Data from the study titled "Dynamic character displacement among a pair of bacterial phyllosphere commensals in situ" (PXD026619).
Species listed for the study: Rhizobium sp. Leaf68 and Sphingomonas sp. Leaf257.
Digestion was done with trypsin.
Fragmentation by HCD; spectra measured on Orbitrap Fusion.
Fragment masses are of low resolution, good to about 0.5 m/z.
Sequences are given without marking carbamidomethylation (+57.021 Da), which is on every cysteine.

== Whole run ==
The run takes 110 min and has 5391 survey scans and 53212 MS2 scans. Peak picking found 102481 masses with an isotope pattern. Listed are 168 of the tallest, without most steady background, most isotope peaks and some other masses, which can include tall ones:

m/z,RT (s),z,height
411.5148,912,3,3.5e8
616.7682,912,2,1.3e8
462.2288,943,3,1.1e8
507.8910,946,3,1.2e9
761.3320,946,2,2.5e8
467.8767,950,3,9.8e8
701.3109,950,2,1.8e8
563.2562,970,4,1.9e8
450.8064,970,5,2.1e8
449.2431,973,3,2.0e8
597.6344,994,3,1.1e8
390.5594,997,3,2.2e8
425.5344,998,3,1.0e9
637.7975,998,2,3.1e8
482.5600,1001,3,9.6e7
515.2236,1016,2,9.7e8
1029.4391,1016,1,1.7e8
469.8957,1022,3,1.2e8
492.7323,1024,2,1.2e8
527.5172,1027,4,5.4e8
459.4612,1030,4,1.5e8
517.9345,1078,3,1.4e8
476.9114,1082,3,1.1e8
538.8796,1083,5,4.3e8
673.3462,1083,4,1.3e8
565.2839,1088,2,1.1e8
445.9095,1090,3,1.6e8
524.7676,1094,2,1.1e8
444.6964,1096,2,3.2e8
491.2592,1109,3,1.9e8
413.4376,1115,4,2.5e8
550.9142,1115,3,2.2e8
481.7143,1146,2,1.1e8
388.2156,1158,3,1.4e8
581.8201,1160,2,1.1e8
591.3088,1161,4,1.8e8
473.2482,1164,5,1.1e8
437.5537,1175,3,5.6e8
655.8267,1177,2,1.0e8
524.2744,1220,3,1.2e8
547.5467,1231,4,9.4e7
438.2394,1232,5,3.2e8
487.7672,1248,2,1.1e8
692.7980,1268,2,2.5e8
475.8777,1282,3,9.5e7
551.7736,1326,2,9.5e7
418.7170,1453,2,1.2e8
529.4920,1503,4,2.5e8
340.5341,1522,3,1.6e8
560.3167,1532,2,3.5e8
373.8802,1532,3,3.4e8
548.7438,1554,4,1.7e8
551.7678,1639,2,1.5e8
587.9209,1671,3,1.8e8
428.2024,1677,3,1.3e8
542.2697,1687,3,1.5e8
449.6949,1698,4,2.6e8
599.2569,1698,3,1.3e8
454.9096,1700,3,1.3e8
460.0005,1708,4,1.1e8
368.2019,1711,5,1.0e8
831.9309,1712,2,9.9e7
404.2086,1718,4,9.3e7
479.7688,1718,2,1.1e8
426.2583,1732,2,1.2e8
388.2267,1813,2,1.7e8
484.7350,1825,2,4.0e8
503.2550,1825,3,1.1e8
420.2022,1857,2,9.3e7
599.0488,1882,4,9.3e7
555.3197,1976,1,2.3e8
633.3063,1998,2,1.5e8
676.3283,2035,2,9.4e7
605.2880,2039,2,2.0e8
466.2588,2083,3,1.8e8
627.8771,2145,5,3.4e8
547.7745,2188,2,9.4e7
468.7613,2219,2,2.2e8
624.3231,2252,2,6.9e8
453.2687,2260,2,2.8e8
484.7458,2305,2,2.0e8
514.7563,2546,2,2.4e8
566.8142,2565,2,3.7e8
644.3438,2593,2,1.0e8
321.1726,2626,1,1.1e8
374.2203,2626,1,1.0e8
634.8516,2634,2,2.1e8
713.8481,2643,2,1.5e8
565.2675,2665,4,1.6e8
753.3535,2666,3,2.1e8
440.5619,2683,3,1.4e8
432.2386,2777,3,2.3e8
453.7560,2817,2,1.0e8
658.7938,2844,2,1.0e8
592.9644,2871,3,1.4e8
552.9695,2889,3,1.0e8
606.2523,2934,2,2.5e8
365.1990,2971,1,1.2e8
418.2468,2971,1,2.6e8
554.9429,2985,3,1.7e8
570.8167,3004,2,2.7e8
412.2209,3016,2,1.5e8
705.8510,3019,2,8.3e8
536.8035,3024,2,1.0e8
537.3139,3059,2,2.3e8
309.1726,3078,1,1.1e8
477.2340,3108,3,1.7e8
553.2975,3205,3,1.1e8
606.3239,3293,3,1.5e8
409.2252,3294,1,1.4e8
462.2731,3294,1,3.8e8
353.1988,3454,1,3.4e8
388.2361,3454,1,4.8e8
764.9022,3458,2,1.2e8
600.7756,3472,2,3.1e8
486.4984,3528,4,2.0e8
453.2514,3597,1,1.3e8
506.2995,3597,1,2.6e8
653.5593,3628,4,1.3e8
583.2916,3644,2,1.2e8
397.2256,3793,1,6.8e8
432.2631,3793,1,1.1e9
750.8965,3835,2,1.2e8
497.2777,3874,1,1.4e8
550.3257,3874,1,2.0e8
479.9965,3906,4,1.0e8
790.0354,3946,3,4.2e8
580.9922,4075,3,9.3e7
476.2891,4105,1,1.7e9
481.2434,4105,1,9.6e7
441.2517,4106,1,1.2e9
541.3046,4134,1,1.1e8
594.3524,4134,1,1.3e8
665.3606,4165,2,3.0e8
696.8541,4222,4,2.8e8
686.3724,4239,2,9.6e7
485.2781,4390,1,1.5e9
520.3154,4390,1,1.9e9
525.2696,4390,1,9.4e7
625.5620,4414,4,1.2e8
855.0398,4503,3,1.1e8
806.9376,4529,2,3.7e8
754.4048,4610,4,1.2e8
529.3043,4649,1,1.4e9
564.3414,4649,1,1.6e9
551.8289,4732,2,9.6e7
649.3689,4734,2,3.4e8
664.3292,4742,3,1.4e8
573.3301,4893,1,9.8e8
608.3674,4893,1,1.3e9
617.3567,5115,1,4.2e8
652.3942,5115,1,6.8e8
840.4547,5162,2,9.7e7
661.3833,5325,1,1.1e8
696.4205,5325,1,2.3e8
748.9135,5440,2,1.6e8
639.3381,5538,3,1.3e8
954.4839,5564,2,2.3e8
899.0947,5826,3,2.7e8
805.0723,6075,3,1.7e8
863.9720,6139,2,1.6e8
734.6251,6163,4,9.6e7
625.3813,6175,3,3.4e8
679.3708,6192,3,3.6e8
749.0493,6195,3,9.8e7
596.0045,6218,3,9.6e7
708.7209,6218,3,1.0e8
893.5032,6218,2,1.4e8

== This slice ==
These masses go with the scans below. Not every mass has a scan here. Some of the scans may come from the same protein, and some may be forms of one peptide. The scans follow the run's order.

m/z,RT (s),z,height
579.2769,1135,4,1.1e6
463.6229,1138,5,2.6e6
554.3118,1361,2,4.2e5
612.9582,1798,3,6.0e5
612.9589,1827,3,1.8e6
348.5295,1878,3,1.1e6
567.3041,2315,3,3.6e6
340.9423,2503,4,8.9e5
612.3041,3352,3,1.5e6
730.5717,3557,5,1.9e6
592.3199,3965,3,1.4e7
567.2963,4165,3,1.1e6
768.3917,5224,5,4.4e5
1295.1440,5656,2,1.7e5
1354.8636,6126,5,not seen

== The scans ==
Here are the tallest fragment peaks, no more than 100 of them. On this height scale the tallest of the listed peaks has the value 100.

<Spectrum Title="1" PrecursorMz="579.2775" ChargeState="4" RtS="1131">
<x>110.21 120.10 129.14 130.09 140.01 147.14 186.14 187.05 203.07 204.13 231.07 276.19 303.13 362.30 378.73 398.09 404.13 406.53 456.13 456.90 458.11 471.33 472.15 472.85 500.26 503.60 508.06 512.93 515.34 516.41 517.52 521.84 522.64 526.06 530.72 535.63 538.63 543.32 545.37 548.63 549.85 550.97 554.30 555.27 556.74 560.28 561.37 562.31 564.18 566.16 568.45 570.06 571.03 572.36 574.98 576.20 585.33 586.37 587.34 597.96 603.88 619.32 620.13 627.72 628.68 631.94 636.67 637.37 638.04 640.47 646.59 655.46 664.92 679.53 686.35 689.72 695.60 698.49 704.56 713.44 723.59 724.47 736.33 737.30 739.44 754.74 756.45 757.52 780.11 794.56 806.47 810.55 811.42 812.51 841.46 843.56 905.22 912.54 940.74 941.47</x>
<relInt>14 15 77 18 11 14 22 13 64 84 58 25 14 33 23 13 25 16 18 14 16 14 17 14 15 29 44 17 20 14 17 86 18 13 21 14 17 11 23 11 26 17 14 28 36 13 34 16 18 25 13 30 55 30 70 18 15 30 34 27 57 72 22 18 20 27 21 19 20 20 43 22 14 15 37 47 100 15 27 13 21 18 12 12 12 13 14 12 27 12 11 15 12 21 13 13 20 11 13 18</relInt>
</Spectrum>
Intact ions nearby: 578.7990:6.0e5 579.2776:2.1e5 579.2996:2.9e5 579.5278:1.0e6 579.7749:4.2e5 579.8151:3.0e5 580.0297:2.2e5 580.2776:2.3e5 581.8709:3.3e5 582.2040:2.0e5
Explained peaks:
147.14 → y1 +K
204.13 → y2 +G
404.13 → y4 +AE
619.32 → y7 +GGT
756.45 → y8 +H
843.56 → y9 +S
572.36 → y11++ +WN
686.35 → y13++ +VE
812.51 → y15++ +DH
603.88 → y17+++ +KG
646.59 → y18+++ +K
695.60 → y19+++ +F
231.07 → b2 +TE
806.47 → b7
521.84 → b9++ +HV
586.37 → b10++ +E
679.53 → b11++ +W
736.33 → b12++ +N
780.11 → b13++ +S
129.14 → y1-H2O
203.07 → a2
905.22 → y17++ or b16++
574.98 → parent-H2O++++
110.21 → Imm-H
120.10 → Imm-F
620.13 → y7 isotope
ID: TEFKKGDHVEWNSHGGTAEGK
Confidence in the match: 0.99

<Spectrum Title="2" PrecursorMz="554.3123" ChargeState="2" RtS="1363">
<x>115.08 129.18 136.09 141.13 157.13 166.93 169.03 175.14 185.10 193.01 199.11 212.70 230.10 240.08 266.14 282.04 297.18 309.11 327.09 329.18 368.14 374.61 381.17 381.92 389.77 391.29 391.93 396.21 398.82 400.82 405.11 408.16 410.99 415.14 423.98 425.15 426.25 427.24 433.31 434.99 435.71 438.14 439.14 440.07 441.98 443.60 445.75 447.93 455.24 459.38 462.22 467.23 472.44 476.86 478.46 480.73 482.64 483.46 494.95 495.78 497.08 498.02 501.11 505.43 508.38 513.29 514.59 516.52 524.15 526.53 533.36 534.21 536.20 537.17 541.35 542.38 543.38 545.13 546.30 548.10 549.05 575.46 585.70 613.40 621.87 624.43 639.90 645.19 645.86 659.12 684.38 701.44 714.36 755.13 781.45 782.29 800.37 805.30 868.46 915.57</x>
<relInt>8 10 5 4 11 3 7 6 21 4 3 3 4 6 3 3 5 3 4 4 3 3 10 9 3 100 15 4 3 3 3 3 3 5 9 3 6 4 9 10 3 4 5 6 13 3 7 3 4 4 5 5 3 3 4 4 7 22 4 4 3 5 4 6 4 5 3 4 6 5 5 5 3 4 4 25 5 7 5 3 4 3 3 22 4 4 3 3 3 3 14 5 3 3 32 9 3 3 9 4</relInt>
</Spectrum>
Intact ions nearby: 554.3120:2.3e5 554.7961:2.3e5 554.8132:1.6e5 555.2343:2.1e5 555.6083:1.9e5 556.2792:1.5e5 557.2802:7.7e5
Explained peaks:
542.38 → y5
613.40 → y6 +A
684.38 → y7 +A
781.45 → y8 +P
391.29 → y8++
868.46 → y9 +S
434.99 → y9++
483.46 → y10++ +P
240.08 → b3 +AAP
327.09 → b4 +S
129.18 → y1-H2O
329.18 → y3-NH3
309.11 → b4-H2O
115.08 → a2
396.21 → a5
543.38 → y5 isotope
782.29 → y8 isotope
ID: AAPSPAAPVQAK
Confidence in the match: 0.99

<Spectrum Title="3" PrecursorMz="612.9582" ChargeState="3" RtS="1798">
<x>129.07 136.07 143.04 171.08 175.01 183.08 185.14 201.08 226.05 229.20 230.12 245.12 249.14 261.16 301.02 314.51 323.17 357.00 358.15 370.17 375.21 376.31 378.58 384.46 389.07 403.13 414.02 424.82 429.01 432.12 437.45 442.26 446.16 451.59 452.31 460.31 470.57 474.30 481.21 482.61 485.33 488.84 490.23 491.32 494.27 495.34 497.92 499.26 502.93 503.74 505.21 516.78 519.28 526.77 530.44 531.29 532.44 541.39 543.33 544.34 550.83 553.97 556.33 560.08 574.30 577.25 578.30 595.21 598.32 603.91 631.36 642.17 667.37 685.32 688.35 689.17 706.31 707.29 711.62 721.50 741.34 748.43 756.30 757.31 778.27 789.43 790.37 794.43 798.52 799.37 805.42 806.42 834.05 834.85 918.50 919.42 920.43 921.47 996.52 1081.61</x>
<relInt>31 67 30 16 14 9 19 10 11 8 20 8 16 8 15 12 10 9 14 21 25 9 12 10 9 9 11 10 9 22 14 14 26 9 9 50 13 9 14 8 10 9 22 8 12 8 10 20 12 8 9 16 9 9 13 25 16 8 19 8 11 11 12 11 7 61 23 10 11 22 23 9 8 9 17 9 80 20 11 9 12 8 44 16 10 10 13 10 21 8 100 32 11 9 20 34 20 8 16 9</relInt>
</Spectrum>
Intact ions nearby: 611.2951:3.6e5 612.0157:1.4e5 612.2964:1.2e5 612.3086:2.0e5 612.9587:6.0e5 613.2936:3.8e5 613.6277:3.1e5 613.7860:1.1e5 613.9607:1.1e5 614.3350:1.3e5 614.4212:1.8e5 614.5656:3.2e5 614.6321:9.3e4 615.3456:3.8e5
Explained peaks:
261.16 → y3 +GGK
375.21 → y4 +N
490.23 → y5 +D
577.25 → y6 +S
706.31 → y7 +E
805.42 → y8 +V
403.13 → y8++
918.50 → y9 +I
1081.61 → y10 +Y
541.39 → y10++
531.29 → b5
756.30 → b7 +PQ
919.42 → b8 +Y
516.78 → b9++ +I
129.07 → y1-H2O
358.15 → y4-NH3
136.07 → Imm-Y
376.31 → y4 isotope
491.32 → y5 isotope
578.30 → y6 isotope
707.29 → y7 isotope
757.31 → b7 isotope
806.42 → y8 isotope
920.43 → b8 isotope
ID: ASKDEPQYIVESDNGGK
Confidence in the match: 0.99

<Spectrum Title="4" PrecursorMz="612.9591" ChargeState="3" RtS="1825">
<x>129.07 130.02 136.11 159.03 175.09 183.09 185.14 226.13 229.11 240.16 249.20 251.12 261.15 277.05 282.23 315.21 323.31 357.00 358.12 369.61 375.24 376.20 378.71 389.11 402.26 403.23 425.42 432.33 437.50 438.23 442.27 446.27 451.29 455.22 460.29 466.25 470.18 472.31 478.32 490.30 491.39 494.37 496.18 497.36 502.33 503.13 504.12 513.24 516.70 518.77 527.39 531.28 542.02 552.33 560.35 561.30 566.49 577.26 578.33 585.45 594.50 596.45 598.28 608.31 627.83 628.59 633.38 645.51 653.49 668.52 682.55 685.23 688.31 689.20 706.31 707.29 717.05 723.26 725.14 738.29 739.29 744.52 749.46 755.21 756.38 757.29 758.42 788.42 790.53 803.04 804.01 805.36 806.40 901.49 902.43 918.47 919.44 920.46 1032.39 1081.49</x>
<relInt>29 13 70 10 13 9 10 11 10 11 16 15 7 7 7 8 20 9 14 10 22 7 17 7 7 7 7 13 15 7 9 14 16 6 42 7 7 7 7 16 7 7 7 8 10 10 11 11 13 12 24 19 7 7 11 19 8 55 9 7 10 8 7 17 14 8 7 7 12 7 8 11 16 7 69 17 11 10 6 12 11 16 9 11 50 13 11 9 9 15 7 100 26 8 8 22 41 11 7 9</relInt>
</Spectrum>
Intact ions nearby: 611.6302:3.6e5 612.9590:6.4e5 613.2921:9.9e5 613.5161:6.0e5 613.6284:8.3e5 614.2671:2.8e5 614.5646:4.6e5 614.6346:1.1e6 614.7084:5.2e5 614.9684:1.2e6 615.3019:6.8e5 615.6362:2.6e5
Same precursor as scan 3 and at about the same time. Recurring here: scan 3's y3, y4, y5, y6, y7, y8, y9 and y10.
Explained peaks:
261.15 → y3 +GGK
375.24 → y4 +N
490.30 → y5 +D
577.26 → y6 +S
706.31 → y7 +E
805.36 → y8 +V
918.47 → y9 +I
1081.49 → y10 +Y
159.03 → b2 +AS
402.26 → b4 +KD
531.28 → b5 +E
756.38 → b7 +PQ
378.71 → b7++
919.44 → b8 +Y
1032.39 → b9 +I
516.70 → b9++
566.49 → b10++ +V
472.31 → y5-H2O
688.31 → y7-H2O
596.45 → y11-H2O++
513.24 → b5-H2O
136.11 → Imm-Y
376.20 → y4 isotope
578.33 → y6 isotope
689.20 → y7-H2O isotope
707.29 → y7 isotope
757.29 → b7 isotope
806.40 → y8 isotope
920.46 → b8 isotope
ID: ASKDEPQYIVESDNGGK
Confidence in the match: 0.99

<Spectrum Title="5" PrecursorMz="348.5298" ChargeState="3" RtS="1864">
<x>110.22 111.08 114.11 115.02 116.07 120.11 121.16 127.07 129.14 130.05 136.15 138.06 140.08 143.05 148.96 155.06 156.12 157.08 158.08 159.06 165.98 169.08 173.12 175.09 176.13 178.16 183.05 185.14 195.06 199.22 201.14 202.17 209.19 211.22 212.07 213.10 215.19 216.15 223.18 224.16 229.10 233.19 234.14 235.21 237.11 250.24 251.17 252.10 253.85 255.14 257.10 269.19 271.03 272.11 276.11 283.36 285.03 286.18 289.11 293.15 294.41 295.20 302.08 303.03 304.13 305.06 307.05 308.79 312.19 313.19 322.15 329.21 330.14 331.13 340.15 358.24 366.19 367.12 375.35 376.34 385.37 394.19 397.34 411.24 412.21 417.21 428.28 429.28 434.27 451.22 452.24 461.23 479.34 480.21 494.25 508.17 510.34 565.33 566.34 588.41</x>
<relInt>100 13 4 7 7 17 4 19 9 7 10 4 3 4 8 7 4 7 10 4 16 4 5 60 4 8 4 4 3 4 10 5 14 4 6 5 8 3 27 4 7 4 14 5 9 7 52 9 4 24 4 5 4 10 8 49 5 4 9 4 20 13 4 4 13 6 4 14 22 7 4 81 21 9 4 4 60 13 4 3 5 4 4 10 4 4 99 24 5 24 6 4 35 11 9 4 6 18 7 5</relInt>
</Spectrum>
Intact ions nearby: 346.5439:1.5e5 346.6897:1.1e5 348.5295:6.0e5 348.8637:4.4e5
Explained peaks:
175.09 → y1 +R
272.11 → y2 +P
329.21 → y3 +G
428.28 → y4 +V
565.33 → y5 +H
283.36 → y5++
251.17 → b2 +HL
366.19 → b3 +D
479.34 → b4 +I
308.79 → b5++ +H
158.08 → y1-NH3
255.14 → y2-NH3
312.19 → y3-NH3
223.18 → a2
110.22 → Imm-H
367.12 → b3 isotope
429.28 → y4 isotope
480.21 → b4 isotope
566.34 → y5 isotope
ID: HLDIHVGPR
Confidence in the match: 0.99

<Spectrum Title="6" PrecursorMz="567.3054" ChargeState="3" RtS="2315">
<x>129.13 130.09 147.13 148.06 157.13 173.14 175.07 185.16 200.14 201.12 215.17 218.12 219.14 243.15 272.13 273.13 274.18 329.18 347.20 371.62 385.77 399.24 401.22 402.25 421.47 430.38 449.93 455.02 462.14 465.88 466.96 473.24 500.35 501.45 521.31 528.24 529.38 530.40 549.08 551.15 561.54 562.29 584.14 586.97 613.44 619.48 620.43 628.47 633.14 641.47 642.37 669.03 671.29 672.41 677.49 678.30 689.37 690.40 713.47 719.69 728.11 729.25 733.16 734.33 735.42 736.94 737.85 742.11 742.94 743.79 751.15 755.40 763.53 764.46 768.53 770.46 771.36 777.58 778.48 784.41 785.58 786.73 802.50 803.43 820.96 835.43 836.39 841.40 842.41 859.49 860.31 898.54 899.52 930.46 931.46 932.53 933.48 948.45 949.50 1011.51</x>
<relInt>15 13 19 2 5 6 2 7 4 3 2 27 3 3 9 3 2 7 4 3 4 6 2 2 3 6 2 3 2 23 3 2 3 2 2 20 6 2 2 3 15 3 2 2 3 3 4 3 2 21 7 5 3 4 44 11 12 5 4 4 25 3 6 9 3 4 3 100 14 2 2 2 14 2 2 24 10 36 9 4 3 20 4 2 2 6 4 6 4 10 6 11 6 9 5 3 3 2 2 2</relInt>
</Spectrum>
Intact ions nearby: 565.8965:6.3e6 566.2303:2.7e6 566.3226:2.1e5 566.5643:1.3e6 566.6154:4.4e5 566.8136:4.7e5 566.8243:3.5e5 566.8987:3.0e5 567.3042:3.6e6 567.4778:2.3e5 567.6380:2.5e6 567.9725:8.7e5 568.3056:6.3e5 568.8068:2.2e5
Explained peaks:
147.13 → y1 +K
218.12 → y2 +A
347.20 → y3 +E
462.14 → y4 +D
689.37 → y6 +AR
802.50 → y7 +I
859.49 → y8 +G
930.46 → y9 +A
465.88 → y9++
399.24 → b3 +RIE
528.24 → b4 +E
641.47 → b5 +L
770.46 → b6 +E
898.54 → b8 +AG
1011.51 → b9 +I
677.49 → b12++ +ARD
742.11 → b13++ +E
777.58 → b14++ +A
329.18 → y3-H2O
763.53 → y14-H2O++
129.13 → a1 or y1-H2O
561.54 → parent-H2O+++
529.38 → b4 isotope
690.40 → y6 isotope
771.36 → b6 isotope
803.43 → y7 isotope
860.31 → y8 isotope
899.52 → b8 isotope
931.46 → y9 isotope
ID: RIEELEAGIARDEAK
Confidence in the match: 0.99

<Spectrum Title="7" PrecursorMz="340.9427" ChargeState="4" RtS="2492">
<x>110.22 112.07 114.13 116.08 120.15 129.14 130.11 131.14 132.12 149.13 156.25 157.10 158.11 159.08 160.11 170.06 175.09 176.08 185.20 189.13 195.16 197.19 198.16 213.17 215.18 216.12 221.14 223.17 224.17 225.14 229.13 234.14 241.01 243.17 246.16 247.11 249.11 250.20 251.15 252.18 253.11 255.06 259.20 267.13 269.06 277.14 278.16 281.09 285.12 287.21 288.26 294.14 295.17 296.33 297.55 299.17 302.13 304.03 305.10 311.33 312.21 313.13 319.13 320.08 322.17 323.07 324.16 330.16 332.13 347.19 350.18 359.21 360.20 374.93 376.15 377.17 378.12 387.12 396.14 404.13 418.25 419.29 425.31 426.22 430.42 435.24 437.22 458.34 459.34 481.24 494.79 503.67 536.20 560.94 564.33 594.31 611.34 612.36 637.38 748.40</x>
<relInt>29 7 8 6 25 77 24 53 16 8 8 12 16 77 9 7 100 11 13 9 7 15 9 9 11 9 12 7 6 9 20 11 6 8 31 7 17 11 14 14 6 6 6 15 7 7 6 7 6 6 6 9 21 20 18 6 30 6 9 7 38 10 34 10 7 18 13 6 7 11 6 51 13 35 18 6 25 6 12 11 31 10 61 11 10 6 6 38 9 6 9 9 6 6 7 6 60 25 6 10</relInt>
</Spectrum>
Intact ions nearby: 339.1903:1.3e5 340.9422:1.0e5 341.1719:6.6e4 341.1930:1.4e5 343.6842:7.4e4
Explained peaks:
175.09 → y1 +R
312.21 → y2 +H
425.31 → y3 +L
611.34 → y4 +W
748.40 → y5 +H
374.93 → y5++
503.67 → y7++ +EE
158.11 → y1-NH3
294.14 → y2-H2O
295.17 → y2-NH3
225.14 → b2-NH3
110.22 → Imm-H
159.08 → Imm-W
426.22 → y3 isotope
612.36 → y4 isotope
ID: LKIEEHWLHR
Confidence in the match: 0.75
Other candidates: something unlisted (prob. 0.25)

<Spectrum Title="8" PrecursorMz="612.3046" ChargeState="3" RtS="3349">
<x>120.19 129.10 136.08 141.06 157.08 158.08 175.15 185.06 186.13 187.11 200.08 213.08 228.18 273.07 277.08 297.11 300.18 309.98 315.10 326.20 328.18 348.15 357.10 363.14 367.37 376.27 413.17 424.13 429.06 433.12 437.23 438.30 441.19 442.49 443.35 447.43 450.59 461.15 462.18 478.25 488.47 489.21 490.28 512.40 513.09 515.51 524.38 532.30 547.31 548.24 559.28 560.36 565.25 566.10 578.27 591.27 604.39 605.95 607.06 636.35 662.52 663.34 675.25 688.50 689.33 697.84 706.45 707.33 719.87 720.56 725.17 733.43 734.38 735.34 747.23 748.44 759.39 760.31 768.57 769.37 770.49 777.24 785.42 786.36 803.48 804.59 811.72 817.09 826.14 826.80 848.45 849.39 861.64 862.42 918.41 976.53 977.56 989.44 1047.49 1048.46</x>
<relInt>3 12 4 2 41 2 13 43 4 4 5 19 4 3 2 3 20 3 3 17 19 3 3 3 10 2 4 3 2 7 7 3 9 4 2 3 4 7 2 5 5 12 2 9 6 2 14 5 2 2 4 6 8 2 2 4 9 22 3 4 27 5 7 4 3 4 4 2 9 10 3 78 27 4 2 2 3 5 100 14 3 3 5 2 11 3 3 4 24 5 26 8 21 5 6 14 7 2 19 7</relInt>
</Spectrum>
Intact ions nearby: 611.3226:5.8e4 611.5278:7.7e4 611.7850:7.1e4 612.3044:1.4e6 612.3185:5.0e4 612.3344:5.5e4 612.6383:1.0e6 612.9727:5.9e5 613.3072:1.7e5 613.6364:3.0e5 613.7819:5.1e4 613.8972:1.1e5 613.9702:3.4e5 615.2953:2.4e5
Explained peaks:
175.15 → y1 +R
437.23 → y3 +FD
565.25 → y4 +Q
636.35 → y5 +A
733.43 → y6 +P
367.37 → y6++
848.45 → y7 +D
976.53 → y8 +K
489.21 → y8++
326.20 → y8+++
1047.49 → y9 +A
524.38 → y9++
605.95 → y10++ +Y
662.52 → y11++ +L
719.87 → y12++ +D
768.57 → y13++ +P
826.14 → y14++ +D
861.64 → y15++ +A
185.06 → b2 +LA
300.18 → b3 +D
512.40 → b5 +PD
547.31 → y4-H2O
548.24 → y4-NH3
157.08 → a2 or y1-H2O
120.19 → Imm-F
136.08 → Imm-Y
438.30 → y3 isotope
566.10 → y4 isotope
734.38 → y6 isotope
849.39 → y7 isotope
977.56 → y8 isotope
1048.46 → y9 isotope
ID: LADPDLYAKDPAQFDR
Confidence in the match: 0.99

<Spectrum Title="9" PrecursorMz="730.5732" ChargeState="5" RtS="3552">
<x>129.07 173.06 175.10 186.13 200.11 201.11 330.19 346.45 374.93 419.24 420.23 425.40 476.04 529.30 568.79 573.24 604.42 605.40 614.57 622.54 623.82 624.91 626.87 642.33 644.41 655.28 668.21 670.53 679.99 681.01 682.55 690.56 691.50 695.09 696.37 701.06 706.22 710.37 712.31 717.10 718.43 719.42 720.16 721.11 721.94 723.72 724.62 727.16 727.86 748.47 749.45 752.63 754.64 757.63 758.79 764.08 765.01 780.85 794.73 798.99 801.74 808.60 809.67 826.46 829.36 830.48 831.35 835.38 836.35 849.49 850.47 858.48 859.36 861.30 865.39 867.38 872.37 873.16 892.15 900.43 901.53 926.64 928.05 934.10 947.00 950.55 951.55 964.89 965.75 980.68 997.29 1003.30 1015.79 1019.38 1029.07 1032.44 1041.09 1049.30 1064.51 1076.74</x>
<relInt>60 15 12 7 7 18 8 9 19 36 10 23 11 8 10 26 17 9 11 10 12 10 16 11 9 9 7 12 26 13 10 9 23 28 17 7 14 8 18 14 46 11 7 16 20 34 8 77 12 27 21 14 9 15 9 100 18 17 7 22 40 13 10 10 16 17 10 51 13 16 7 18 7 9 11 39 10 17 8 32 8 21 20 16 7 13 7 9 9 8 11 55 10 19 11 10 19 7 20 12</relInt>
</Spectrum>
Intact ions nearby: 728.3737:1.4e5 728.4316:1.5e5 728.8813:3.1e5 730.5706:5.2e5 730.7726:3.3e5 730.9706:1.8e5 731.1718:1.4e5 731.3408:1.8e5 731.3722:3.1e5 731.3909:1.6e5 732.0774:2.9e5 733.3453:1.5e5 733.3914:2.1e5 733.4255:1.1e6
Explained peaks: no ion series assigned
ID: no reliable match

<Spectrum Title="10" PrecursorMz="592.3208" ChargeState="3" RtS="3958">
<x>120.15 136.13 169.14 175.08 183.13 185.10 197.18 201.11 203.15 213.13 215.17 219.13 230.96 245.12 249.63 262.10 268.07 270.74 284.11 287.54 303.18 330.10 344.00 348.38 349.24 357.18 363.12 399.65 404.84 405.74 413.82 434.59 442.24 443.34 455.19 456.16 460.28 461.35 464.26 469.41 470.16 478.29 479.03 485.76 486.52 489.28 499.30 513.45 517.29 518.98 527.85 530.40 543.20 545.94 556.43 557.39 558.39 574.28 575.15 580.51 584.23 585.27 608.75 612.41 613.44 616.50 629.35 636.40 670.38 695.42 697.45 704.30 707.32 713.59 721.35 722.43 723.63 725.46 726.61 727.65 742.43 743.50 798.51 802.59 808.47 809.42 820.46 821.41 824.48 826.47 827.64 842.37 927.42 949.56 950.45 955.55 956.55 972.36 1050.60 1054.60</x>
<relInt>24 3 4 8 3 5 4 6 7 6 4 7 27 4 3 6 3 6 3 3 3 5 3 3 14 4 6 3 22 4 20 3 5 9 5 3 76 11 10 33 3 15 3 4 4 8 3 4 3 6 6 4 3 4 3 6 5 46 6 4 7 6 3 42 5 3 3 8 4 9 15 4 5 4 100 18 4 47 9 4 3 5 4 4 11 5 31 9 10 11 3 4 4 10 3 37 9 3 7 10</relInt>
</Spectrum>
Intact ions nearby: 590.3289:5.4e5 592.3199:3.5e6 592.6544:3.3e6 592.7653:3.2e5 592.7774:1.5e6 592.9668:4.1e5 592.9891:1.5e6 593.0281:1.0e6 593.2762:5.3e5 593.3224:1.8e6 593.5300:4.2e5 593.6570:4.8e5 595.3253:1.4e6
Explained peaks: no ion series assigned
ID: no reliable match

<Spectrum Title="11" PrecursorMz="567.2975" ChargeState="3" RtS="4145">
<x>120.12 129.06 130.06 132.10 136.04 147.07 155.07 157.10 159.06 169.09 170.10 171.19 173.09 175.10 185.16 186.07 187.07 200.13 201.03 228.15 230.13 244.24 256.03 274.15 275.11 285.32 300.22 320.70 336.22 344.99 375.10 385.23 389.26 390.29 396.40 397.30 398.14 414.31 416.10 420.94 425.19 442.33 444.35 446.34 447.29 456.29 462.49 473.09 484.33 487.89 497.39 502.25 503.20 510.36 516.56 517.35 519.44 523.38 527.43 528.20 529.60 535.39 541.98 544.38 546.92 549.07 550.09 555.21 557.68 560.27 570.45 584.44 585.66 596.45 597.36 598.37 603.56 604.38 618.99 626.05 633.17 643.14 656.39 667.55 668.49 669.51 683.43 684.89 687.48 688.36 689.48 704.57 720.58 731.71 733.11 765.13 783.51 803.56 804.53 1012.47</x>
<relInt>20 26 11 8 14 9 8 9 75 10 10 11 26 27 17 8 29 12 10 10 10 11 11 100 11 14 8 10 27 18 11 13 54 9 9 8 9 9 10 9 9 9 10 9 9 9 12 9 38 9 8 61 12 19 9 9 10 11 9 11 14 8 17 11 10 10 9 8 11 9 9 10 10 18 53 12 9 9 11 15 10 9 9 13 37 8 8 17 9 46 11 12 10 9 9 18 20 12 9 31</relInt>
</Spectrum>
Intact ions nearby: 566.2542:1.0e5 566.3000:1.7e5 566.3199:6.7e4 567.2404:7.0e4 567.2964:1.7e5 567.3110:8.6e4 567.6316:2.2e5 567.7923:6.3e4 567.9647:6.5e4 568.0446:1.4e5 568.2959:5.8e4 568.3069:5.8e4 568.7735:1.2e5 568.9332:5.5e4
Explained peaks:
175.10 → y1 +R
274.15 → y2 +V
389.26 → y3 +D
502.25 → y4 +I
688.36 → y5 +W
385.23 → b3 +VRE
484.33 → b4 +V
597.36 → b5 +L
668.49 → b6 +A
783.51 → b7 +D
420.94 → b8++ +G
1012.47 → b10 +GD
656.39 → b12++ +WI
157.10 → y1-H2O
228.15 → a2
159.06 → Imm-W
390.29 → y3 isotope
503.20 → y4 isotope
598.37 → b5 isotope
669.51 → b6 isotope
689.48 → y5 isotope
ID: VREVLADGGDWIDVR
Confidence in the match: 0.99

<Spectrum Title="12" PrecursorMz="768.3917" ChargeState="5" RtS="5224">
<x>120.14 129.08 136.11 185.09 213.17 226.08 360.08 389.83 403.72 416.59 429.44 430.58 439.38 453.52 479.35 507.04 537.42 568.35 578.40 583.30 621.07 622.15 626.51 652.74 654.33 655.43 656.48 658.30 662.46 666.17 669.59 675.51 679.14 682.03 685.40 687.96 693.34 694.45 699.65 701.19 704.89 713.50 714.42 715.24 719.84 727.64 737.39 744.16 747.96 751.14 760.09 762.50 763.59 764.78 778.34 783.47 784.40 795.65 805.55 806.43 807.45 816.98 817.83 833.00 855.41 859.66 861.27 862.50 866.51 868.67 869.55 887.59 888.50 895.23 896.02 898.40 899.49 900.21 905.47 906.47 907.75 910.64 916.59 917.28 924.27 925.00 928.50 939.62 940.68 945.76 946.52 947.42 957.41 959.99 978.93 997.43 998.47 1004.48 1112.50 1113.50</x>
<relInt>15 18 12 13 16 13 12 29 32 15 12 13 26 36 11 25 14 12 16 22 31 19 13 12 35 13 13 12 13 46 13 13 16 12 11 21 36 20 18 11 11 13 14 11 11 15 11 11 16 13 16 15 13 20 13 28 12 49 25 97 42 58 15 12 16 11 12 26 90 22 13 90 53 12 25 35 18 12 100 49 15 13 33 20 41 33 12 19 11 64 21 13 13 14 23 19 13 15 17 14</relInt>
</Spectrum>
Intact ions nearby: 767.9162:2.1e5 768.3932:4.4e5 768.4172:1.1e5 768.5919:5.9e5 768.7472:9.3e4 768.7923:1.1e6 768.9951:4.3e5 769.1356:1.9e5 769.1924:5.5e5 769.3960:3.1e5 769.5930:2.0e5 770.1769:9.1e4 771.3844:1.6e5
Explained peaks: no ion series assigned
ID: not identified

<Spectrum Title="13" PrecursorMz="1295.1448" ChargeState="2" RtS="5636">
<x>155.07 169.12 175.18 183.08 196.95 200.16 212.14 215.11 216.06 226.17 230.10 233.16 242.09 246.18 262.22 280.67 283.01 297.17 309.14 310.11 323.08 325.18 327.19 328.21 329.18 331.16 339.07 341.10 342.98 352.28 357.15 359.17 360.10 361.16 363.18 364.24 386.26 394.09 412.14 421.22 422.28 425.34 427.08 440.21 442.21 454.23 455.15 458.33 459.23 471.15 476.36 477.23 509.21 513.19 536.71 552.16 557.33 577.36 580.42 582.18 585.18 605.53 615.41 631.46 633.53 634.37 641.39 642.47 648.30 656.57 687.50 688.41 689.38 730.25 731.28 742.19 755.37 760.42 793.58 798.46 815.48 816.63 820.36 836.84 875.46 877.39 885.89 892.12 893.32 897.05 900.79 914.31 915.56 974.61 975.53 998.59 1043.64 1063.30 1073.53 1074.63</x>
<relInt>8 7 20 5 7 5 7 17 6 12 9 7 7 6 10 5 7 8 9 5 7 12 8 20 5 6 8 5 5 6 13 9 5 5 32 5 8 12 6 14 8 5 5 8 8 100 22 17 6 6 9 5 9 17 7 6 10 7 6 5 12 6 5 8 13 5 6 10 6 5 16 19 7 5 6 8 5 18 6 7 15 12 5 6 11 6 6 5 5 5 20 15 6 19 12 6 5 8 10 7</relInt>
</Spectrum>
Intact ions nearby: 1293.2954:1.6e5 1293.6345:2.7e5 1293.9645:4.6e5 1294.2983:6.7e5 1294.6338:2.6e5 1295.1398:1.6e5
Explained peaks: no ion series assigned
ID: no reliable match

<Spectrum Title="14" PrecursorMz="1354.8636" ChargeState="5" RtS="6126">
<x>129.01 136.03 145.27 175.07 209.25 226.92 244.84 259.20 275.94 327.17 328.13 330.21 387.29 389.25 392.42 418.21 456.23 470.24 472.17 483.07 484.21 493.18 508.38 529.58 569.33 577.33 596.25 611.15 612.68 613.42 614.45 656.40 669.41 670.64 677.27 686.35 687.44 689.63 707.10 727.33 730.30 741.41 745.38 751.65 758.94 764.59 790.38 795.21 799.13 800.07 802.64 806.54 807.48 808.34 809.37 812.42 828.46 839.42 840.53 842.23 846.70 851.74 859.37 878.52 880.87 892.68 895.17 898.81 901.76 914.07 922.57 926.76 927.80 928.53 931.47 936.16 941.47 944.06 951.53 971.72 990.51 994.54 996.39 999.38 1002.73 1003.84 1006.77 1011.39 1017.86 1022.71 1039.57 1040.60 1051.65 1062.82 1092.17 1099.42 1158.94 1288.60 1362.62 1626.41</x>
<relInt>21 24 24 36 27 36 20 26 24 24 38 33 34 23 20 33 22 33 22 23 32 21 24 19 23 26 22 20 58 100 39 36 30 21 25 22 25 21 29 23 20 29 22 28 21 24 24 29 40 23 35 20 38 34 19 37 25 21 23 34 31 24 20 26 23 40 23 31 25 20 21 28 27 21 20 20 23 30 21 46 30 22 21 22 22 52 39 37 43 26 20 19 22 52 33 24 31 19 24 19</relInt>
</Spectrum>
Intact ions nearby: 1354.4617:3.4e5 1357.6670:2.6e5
Explained peaks: no ion series assigned
ID: no confident match

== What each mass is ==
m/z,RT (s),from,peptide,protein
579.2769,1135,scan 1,TEFKKGDHVEWNSHGGTAEGK,DUF2945 domain-containing protein (A0A147JB83)
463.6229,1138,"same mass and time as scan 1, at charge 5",TEFKKGDHVEWNSHGGTAEGK,DUF2945 domain-containing protein (A0A147JB83)
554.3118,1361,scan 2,AAPSPAAPVQAK,a variant or close relative of ATP-binding cassette domain-containing protein (A0ABU5LM51)
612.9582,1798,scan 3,ASKDEPQYIVESDNGGK,DUF2945 domain-containing protein (A0A147JB83)
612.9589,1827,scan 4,ASKDEPQYIVESDNGGK,DUF2945 domain-containing protein (A0A147JB83)
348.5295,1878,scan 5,HLDIHVGPR,ATP-binding cassette domain-containing protein (A0ABU5LM51)
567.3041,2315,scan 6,RIEELEAGIARDEAK,ATP-binding cassette domain-containing protein (A0ABU5LM51)
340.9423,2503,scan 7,LKIEEHWLHR (uncertain),"ATP-binding cassette domain-containing protein (A0ABU5LM51), if the peptide is right"
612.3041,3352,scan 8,LADPDLYAKDPAQFDR,ATP-binding cassette domain-containing protein (A0ABU5LM51)
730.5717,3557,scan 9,not assigned,-
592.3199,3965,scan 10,not assigned,-
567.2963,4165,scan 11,VREVLADGGDWIDVR,ATP-binding cassette domain-containing protein (A0ABU5LM51)
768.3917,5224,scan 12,not assigned,-
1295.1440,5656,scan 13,not assigned,-
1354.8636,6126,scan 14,not assigned,-

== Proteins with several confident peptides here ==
- Scans 1, 3 and 4: 2 peptides of DUF2945 domain-containing protein (HKX05_07445, A0A147JB83, Sphingomonas sanguinis). These scans cover residues 2-22 and 40-56 of its 67 residues.
- Scans 2, 5, 6, 8 and 11: 5 peptides of ATP-binding cassette domain-containing protein (N4G62_03085, A0ABU5LM51, Sphingomonas sanguinis) or of its close relatives. Scan 7 may belong here too.